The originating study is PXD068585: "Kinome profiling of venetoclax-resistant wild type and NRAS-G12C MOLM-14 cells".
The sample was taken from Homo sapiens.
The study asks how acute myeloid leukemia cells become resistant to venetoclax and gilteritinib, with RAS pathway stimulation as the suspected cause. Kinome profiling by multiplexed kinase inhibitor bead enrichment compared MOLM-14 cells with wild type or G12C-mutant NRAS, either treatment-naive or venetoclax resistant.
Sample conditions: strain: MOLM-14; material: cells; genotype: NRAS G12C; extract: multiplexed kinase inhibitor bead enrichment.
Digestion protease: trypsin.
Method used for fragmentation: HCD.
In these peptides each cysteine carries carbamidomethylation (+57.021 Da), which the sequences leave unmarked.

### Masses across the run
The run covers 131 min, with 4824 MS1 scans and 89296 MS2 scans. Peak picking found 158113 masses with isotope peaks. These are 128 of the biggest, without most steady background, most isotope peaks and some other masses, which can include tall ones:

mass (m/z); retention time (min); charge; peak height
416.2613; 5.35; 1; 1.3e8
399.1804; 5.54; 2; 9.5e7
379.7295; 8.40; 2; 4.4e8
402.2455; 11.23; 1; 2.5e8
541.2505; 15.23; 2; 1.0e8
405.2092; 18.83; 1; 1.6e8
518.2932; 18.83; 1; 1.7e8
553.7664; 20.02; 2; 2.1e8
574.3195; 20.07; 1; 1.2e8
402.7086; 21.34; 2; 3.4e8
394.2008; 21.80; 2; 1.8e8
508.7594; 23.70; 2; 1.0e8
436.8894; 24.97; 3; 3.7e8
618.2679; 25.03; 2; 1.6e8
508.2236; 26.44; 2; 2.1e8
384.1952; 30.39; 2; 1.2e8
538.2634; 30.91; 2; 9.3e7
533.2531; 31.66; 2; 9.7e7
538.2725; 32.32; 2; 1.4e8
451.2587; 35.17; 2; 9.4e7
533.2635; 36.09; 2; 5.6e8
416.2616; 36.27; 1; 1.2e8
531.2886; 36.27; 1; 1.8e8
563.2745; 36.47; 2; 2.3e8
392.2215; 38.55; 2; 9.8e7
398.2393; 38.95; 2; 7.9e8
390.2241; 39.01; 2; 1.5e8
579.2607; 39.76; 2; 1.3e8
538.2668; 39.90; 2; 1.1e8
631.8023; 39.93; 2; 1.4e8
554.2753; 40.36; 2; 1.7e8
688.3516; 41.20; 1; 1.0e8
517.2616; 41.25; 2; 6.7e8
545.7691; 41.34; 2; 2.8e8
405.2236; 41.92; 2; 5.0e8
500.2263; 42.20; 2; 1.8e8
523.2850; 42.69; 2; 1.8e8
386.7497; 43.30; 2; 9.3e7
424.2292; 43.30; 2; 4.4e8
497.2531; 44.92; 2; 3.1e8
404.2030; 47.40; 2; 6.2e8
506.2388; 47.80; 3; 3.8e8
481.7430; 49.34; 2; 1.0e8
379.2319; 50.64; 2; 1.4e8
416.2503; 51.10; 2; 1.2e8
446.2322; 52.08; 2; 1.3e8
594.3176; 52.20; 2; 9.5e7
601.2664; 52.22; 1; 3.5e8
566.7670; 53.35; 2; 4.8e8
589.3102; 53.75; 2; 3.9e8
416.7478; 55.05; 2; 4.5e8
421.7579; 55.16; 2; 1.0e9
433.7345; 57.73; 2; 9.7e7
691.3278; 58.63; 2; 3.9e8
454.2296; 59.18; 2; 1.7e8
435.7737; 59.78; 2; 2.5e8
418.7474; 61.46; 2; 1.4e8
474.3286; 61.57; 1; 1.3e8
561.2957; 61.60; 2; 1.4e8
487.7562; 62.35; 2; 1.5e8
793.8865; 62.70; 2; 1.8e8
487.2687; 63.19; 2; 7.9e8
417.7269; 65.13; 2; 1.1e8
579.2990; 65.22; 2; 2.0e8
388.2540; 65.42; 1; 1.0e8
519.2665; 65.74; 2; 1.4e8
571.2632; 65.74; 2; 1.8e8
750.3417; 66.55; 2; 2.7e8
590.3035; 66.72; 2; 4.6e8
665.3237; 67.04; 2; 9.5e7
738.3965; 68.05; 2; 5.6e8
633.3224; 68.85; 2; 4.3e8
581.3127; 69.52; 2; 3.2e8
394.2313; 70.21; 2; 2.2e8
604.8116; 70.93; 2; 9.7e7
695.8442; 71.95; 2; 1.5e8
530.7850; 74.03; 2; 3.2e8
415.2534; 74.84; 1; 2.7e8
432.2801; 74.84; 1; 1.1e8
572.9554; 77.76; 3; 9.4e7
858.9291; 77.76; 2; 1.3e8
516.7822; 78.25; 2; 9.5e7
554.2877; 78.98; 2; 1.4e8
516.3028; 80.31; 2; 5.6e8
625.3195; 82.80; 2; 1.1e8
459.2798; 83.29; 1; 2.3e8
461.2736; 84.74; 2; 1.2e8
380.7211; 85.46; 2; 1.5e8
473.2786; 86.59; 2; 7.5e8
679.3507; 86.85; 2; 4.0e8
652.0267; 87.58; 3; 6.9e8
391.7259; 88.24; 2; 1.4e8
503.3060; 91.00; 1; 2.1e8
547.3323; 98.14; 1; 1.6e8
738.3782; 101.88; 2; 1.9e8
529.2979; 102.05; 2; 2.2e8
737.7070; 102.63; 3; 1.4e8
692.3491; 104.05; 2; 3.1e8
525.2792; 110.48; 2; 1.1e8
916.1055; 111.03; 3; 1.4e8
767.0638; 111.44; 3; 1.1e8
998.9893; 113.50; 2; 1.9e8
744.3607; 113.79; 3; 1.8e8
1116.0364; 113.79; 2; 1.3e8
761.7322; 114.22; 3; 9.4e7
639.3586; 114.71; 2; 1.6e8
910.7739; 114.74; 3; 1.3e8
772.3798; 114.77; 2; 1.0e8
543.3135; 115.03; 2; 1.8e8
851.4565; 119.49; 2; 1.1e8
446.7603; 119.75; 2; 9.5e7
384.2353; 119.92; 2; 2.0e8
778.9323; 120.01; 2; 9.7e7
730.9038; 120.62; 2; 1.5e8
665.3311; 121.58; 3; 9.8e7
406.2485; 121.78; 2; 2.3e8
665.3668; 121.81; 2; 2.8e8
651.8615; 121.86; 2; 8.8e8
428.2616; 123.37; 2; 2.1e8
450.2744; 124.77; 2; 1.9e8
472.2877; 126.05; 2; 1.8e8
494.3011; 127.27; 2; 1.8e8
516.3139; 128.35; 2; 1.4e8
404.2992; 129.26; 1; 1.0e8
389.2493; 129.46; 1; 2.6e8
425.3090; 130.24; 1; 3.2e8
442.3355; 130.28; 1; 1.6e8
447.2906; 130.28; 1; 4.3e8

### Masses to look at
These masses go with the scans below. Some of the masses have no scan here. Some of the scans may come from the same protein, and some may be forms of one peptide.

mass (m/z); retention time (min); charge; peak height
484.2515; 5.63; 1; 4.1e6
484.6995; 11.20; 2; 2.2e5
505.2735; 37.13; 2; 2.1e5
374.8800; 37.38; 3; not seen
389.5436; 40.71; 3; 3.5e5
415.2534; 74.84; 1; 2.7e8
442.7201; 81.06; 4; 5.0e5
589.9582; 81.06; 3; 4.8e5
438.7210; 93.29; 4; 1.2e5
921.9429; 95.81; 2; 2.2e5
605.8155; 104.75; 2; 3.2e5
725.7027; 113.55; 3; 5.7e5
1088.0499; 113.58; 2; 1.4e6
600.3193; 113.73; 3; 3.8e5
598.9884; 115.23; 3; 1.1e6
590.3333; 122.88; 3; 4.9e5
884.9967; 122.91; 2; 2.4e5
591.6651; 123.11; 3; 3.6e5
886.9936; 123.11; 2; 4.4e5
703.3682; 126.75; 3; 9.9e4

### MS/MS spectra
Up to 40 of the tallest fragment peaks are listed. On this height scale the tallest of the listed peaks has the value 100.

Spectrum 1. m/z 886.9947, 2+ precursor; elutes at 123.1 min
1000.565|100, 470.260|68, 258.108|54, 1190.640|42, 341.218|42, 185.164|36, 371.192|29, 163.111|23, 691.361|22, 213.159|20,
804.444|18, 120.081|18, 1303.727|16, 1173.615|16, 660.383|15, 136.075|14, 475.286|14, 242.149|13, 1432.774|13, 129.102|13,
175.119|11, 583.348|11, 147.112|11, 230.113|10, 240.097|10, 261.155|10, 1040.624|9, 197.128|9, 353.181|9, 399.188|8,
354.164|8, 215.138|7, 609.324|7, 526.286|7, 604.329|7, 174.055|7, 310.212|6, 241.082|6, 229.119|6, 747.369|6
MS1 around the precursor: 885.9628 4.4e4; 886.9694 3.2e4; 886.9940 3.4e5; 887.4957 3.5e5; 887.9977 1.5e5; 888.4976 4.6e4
Ions assigned: y(1)-H2O 129.102; y(1) 147.112; a(2) 185.164; int. PV 197.128; b(2) 213.159; int. TL 215.138; int. QE-CO 230.113; int. QE-H2O 240.097; int. IQ 242.149; int. QE 258.108; y(2) 261.155; int. PVL 310.212; b(3) 341.218; int. IQE-H2O 353.181; int. IQE 371.192; b(4) 470.260; y(4) 475.286; int. PVLSE 526.286; b(5) 583.348; y(5) 604.329; y(6) 691.361; y(7) 804.444; y(9) 1000.565; y(10)-NH3 1173.615; y(10) 1190.640; y(11) 1303.727; y(12) 1432.774
Potential peptides:
  VIQEIW[+3.9949]PVLSETLNK, 90%

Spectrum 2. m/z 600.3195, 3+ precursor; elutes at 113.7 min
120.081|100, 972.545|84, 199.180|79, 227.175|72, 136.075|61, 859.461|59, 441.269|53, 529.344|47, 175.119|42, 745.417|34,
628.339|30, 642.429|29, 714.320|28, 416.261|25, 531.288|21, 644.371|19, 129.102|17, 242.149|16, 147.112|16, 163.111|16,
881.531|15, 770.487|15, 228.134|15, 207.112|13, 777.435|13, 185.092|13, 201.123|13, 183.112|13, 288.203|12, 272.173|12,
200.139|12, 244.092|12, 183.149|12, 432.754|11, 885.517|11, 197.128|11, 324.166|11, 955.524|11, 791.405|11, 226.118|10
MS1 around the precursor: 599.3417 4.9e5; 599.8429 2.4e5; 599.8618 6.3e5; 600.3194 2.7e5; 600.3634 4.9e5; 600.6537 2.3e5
Ions assigned: y(1) 175.119; y(2) 288.203; b(3) 324.166; y(3) 416.261; y(4) 529.344; y(5) 642.429; b(6) 714.320; y(6) 770.487; y(7) 885.517; y(8)-NH3 955.524; y(8) 972.545
Potential peptides:
  SVHAW[+3.9949]EISDQLLQIR, 85%

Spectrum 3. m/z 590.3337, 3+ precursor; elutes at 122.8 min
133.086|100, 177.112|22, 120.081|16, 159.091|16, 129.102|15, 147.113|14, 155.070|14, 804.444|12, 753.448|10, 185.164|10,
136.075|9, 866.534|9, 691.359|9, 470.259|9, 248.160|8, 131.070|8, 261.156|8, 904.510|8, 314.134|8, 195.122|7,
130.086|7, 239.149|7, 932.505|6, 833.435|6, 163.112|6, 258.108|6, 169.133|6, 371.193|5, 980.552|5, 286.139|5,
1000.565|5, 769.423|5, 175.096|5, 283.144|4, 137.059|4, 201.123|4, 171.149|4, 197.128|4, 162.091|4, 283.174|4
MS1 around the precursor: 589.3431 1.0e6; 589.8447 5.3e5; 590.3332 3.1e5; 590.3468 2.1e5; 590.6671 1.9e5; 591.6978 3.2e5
Relative to scan 1, the neutral mass is about 4.00 Da lighter. Recurring here: that scan's b(4), y(1), y(2), y(6), y(7) and y(9).
Ions assigned: y(1)-H2O 129.102; y(1)-NH3 130.086; y(1) 147.113; imm(W) 159.091; a(2) 185.164; y(2) 261.156; int. IQE 371.193; b(4) 470.259; y(6) 691.359; b(6) 769.423; y(7) 804.444; y(9) 1000.565
Potential peptides:
  VIQEIWPVLSETLNK, 90%

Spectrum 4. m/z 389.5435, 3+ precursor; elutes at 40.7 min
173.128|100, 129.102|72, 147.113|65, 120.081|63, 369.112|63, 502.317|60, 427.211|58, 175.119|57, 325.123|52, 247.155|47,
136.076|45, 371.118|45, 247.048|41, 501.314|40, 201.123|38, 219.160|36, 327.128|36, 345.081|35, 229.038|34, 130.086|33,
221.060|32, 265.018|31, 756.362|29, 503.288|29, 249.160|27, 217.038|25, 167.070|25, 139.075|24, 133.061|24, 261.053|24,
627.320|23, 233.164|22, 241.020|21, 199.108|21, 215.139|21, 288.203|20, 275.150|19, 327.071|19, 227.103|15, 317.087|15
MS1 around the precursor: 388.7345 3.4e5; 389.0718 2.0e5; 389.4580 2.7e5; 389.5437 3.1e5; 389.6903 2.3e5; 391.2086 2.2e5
Ions assigned: a(2) 173.128; y(1) 175.119; b(2) 201.123; y(7)^2+ 427.211; y(5) 627.320; y(6) 756.362
Potential peptides:
  TVLPEEVHSR, 99%

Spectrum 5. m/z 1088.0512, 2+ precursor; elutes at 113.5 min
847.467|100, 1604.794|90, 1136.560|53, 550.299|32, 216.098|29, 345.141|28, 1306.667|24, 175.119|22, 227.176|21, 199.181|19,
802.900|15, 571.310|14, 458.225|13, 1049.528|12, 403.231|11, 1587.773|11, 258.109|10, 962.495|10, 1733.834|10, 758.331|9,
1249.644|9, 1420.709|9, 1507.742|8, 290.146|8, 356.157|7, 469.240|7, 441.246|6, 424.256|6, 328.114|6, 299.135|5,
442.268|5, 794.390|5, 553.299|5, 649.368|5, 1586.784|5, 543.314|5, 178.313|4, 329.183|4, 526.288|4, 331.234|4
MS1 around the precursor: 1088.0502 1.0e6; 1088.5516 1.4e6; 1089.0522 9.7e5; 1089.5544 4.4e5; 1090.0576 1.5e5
Ions assigned: y(1) 175.119; a(2) 199.181; int. SQ 216.098; b(2) 227.176; int. QE 258.109; y(2) 290.146; int. PSN 299.135; int. LSQ 329.183; int. SQE 345.141; int. PSNG 356.157; y(3) 403.231; b(4)-H2O 424.256; b(4) 442.268; int. LSQE 458.225; int. PSNGI 469.240; a(5) 543.314; y(4) 550.299; b(5)-H2O 553.299; b(5) 571.310; y(5) 649.368; y(15)-NH3^2+ 794.390; y(15)^2+ 802.900; y(7) 847.467; y(8) 962.495; y(9) 1049.528; y(10) 1136.560; y(11) 1249.644; y(12) 1306.667; y(13) 1420.709; y(14) 1507.742; y(15)-H2O 1586.784; y(15)-NH3 1587.773; y(15) 1604.794; y(16) 1733.834
Potential peptides:
  LLSQEPSNGISSDPTVFLDR, 99%

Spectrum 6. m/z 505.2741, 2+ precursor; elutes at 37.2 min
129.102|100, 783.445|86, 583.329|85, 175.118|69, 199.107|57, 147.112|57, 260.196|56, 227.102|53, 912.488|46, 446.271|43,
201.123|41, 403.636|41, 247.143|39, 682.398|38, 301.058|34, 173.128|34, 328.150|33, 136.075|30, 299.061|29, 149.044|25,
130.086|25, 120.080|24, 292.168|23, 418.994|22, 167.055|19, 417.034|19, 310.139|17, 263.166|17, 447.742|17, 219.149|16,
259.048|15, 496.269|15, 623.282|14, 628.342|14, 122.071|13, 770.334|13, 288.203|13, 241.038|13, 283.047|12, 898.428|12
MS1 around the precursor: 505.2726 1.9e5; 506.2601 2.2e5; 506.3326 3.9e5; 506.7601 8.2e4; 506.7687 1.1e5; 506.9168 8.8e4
Ions assigned: int. TV-CO 173.128; y(1) 175.118; a(2) 199.107; int. TV 201.123; b(2) 227.102; y(5)^2+ 292.168; b(3)-H2O 310.139; b(3) 328.150; y(4) 446.271; y(8)-H2O^2+ 447.742; prec-H2O^2+ 496.269; y(5) 583.329; y(6) 682.398; y(7) 783.445; y(8) 912.488
Potential peptides:
  PETVHTAVR, 99%

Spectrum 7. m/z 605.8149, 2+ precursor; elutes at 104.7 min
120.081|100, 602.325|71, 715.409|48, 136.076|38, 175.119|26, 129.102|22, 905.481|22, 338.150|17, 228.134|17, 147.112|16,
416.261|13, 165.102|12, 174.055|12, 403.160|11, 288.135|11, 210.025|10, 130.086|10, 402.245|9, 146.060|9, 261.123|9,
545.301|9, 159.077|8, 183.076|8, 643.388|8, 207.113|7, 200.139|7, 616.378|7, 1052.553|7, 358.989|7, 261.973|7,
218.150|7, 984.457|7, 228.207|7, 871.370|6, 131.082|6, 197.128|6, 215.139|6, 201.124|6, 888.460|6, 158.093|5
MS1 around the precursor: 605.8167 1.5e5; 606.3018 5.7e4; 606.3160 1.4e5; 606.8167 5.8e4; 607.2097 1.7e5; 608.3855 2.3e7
Ions assigned: imm(F) 120.081; a(2) 131.082; y(1)-NH3 158.093; b(2) 159.077; y(1) 175.119; b(3)-H2O 288.135; int. FW[+3.9949] 338.150; y(3) 416.261; y(4) 545.301; y(5) 602.325; y(6) 715.409; y(7)-NH3 888.460; y(7) 905.481; y(8) 1052.553
Potential peptides:
  ASFW[+3.9949]LGELQR, 90%

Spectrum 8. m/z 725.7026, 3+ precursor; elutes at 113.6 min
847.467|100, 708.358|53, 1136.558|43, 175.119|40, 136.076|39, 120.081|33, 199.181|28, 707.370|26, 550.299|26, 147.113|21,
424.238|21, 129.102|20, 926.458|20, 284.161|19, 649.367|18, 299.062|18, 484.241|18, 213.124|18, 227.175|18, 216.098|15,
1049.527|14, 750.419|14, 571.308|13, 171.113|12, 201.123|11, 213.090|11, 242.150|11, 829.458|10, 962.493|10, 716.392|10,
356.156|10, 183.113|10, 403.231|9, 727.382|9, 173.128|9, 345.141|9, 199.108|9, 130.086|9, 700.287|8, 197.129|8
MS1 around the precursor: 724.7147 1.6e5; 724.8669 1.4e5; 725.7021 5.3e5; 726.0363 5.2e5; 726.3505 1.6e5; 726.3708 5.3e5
The same neutral mass as scan 5, in a different charge state and at about the same time. Shared peaks include that scan's y(1), y(3), y(4), y(5), y(7), y(8), y(9) and y(10).
Ions assigned: imm(F) 120.081; int. GI 171.113; int. LS-CO 173.128; y(1) 175.119; int. LS-H2O 183.113; int. PT 199.108; a(2) 199.181; int. LS 201.123; int. SQ 216.098; b(2) 227.175; int. SQE 345.141; int. PSNG 356.156; y(3) 403.231; y(7)^2+ 424.238; y(4) 550.299; b(5) 571.308; y(5) 649.367; y(6) 750.419; y(7)-H2O 829.458; y(7) 847.467; b(9) 926.458; y(8) 962.493; y(9) 1049.527; y(10) 1136.558
Potential peptides:
  LLSQEPSNGISSDPTVFLDR, 99%

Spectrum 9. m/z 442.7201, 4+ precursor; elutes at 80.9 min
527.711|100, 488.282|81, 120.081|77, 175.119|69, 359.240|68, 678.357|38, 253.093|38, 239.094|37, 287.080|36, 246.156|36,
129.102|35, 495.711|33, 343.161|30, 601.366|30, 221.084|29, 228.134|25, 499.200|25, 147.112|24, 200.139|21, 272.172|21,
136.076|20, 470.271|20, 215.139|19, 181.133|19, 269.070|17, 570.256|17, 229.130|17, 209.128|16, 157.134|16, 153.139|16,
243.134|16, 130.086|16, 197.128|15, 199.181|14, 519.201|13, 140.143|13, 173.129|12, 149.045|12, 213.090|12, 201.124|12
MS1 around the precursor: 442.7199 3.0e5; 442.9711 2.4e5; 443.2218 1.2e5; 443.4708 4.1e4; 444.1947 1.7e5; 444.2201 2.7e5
Ions assigned: imm(F) 120.081; y(1) 175.119; int. LE-CO 215.139; y(2)-NH3 229.130; int. LE 243.134; y(2) 246.156; b(2) 253.093; y(3) 359.240; y(4)-H2O 470.271; y(4) 488.282; b(8)^2+ 499.200; b(9)-NH3^2+ 519.201; b(9)^2+ 527.711; y(5) 601.366
Potential peptides:
  DHM[+15.9949]AQHFNGLLEIAR, 99%

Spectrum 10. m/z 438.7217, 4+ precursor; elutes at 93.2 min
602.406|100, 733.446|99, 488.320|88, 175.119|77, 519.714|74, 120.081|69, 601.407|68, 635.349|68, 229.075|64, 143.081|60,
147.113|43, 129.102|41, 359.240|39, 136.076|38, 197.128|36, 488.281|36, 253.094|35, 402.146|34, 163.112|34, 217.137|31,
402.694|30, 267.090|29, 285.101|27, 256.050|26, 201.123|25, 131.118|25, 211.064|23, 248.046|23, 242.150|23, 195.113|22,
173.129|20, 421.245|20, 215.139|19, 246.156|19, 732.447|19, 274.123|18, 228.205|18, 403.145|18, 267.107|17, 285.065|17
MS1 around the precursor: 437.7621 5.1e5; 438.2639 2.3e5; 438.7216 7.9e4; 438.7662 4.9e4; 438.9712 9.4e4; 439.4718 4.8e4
Compared with scan 9, the neutral mass is about 15.99 Da lighter. Shared peaks include scan 9's b(2), y(1), y(2), y(3) and y(4). Moved by the same mass, divided by the ion's charge: that scan's b(9)^2+ to 519.714.
Ions assigned: imm(F) 120.081; y(1) 175.119; y(2) 246.156; b(2) 253.094; y(3) 359.240; y(4) 488.281; b(9)^2+ 519.714
Potential peptides:
  DHMAQHFNGLLEIAR, 90%
Apparently also in the isolation window: AAMLSLLR, charge 2, m/z 437.76; its peaks: b(2) 143.081; b(3) 274.123; y(4) 488.320; y(5) 601.407; y(6) 732.447

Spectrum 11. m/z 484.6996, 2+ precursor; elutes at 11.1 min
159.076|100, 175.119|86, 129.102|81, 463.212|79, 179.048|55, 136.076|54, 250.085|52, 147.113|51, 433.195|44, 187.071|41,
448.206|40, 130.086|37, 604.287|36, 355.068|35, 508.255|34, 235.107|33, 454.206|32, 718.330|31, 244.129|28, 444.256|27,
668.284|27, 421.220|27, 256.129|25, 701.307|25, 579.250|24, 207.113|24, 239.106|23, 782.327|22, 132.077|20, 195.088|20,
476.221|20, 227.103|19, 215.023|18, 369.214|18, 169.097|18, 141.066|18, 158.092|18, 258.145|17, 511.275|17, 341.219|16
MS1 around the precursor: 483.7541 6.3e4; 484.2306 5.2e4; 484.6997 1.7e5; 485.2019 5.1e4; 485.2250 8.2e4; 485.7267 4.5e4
Ions assigned: y(1)-NH3 158.092; a(2) 159.076; y(1) 175.119; b(2) 187.071; y(3) 421.220; y(4)-CH4SO 444.256; y(4) 508.255; y(5)-CH4SO 604.287; y(5) 668.284; y(6)-CH4SO 718.330; y(6) 782.327
Potential peptides:
  DANCSVM[+15.9949]R, 99%

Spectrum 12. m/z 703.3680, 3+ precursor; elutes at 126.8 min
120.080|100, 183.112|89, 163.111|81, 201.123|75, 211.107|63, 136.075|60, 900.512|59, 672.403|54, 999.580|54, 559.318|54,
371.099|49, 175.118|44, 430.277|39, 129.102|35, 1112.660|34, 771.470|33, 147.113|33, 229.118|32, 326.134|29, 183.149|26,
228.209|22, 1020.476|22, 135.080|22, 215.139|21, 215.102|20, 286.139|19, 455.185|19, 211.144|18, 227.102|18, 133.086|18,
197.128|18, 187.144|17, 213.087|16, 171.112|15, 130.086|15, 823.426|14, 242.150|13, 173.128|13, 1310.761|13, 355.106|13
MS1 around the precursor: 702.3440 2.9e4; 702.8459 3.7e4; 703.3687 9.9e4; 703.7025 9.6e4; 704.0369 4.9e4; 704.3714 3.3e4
Ions assigned: y(1) 175.118; int. TL-CO 187.144; int. TL-H2O 197.128; a(2) 201.123; b(2)-H2O 211.107; int. DP 213.087; int. VD 215.102; int. TL 215.139; int. PE 227.102; b(2) 229.118; int. EGV 286.139; b(3)-H2O 326.134; y(4) 430.277; int. PENN 455.185; y(5) 559.318; y(6) 672.403; y(7) 771.470; y(8) 900.512; y(9) 999.580; y(10) 1112.660; y(12) 1310.761
Potential peptides:
  [+42.0106]-SVDPENNPTLVEVLEGVVR, 80%

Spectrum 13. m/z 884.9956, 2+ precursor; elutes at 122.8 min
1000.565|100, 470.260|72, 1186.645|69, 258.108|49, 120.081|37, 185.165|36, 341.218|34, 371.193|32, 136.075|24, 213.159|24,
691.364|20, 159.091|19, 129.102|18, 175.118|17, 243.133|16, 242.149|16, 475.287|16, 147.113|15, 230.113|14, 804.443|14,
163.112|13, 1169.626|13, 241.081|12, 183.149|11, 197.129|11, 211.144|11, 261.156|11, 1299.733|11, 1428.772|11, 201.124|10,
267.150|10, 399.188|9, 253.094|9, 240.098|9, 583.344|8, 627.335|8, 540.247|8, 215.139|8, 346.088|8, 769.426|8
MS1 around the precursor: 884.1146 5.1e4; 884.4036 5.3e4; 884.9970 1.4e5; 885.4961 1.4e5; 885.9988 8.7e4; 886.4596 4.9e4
Same neutral mass as scan 3, in a different charge state and at about the same time. Recurring here: scan 3's b(4), b(6), y(1), y(2), y(6), y(7) and y(9).
Ions assigned: y(1)-H2O 129.102; y(1) 147.113; imm(W) 159.091; a(2) 185.165; int. PV 197.129; int. LS 201.124; b(2) 213.159; int. TL 215.139; int. QE-CO 230.113; int. QE-H2O 240.098; int. IQ 242.149; int. EI 243.133; int. QE 258.108; y(2) 261.156; b(3) 341.218; int. IQE 371.193; b(4) 470.260; y(4) 475.287; b(5) 583.344; int. PVLSET 627.335; y(6) 691.364; b(6) 769.426; y(7) 804.443; y(9) 1000.565; y(10)-NH3 1169.626; y(10) 1186.645; y(11) 1299.733; y(12) 1428.772
Potential peptides:
  VIQEIWPVLSETLNK, 99%

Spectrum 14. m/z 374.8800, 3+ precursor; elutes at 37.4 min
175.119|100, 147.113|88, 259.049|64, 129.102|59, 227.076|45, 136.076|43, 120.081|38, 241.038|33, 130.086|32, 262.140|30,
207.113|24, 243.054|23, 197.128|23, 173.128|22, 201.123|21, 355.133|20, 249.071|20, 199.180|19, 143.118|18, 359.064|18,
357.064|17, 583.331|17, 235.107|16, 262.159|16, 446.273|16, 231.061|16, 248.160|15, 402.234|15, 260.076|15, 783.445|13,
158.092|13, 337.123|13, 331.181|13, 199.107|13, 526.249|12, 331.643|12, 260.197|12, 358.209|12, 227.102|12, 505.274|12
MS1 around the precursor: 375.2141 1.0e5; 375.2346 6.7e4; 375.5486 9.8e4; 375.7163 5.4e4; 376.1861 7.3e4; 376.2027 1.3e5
Compared with scan 6, this peptide measures about 113.08 Da heavier. Recurring here: that scan's y(1), y(4), y(5) and y(7).
Ions assigned: y(1)-NH3 158.092; y(1) 175.119; y(4) 446.273; y(9)^2+ 505.274; y(5) 583.331; y(7) 783.445
Potential peptides:
  LPETVHTAVR, 99%

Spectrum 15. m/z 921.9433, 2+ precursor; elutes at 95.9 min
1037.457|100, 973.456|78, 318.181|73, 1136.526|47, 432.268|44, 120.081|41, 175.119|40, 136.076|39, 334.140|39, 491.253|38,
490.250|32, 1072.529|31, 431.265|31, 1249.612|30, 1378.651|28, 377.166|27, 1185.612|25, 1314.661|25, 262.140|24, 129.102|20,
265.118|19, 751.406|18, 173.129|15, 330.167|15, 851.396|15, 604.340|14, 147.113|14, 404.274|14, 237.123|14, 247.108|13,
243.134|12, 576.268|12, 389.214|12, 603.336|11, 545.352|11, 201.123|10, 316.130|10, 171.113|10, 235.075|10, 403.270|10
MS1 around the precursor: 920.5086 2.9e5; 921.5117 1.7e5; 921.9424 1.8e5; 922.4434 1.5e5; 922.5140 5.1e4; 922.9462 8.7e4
Ions assigned: imm(Y) 136.076; y(1) 175.119; a(2) 237.123; b(2)-H2O 247.108; b(2) 265.118; int. SIE 330.167; b(3)-H2O 334.140; y(3) 389.214; b(5)-H2O 576.268; y(7) 851.396; y(9)-CH4SO 973.456; y(9) 1037.457; y(10)-CH4SO 1072.529; y(10) 1136.526; y(11)-CH4SO 1185.612; y(11) 1249.612; y(12)-CH4SO 1314.661; y(12) 1378.651
Potential peptides:
  YTSIELVGEM[+15.9949]SEVVDR, 99%

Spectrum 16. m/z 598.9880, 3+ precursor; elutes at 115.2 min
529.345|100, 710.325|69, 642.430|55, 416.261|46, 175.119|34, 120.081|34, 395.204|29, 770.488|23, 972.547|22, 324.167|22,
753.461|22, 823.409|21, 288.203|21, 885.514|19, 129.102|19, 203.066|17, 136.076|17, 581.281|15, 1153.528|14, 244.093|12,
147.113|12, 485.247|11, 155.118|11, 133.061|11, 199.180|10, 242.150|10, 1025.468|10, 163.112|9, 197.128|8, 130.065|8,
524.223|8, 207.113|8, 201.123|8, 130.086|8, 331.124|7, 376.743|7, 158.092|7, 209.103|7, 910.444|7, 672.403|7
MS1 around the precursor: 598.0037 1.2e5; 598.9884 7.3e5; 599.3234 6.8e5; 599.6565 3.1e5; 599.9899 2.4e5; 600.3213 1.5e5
Relative to scan 2, the neutral mass is about 3.99 Da lighter. The peaks in common include that scan's y(1), y(2), y(3), y(4), y(5), y(6), y(7) and y(8). Shifted by that mass: scan 2's b(6) to 710.325.
Ions assigned: y(1)-NH3 158.092; y(1) 175.119; int. IS 201.123; int. SD 203.066; int. HA 209.103; int. QL 242.150; int. DQ 244.093; y(2) 288.203; b(3) 324.167; int. SDQ 331.124; b(4) 395.204; y(3) 416.261; int. HAWE 524.223; y(4) 529.345; b(5) 581.281; y(5) 642.430; b(6) 710.325; y(6)-NH3 753.461; y(6) 770.488; b(7) 823.409; y(7) 885.514; b(8) 910.444; y(8) 972.547; b(9) 1025.468; b(10) 1153.528
Potential peptides:
  SVHAWEISDQLLQIR, 99%

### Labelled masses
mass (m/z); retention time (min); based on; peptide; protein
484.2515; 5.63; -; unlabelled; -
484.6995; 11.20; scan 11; DANCSVM[+15.9949]R; TNPO3
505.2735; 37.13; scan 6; PETVHTAVR; TNPO3
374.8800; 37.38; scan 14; LPETVHTAVR; TNPO3
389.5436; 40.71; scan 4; TVLPEEVHSR; TNPO3
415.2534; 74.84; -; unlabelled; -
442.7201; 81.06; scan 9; DHM[+15.9949]AQHFNGLLEIAR; TNPO3
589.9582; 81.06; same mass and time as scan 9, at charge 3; DHM[+15.9949]AQHFNGLLEIAR; TNPO3
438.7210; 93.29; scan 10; DHMAQHFNGLLEIAR; TNPO3
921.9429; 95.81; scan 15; YTSIELVGEM[+15.9949]SEVVDR; TNPO3
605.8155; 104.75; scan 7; ASFW[+3.9949]LGELQR; TNPO3
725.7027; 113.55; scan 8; LLSQEPSNGISSDPTVFLDR; TNPO3
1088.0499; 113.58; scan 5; LLSQEPSNGISSDPTVFLDR; TNPO3
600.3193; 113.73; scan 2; SVHAW[+3.9949]EISDQLLQIR; TNPO3
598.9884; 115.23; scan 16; SVHAWEISDQLLQIR; TNPO3
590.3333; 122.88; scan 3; VIQEIWPVLSETLNK; TNPO3
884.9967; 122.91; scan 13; VIQEIWPVLSETLNK; TNPO3
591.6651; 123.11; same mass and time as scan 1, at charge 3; VIQEIW[+3.9949]PVLSETLNK; TNPO3
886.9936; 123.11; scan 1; VIQEIW[+3.9949]PVLSETLNK; TNPO3
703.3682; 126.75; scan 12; [+42.0106]-SVDPENNPTLVEVLEGVVR (uncertain); TNPO3, if the peptide is right

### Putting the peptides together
- Scans 1, 2, 3, 4, 5, 6, 7, 8, 9, 10, 11, 13, 14, 15 and 16: 10 peptides of Transportin-3 (TNPO3, Q9Y5L0). These scans cover residues 30-54, 148-157, 469-494, 532-546, 595-614, 637-651 and 790-797 of its 923 residues. Scan 12 may belong here too.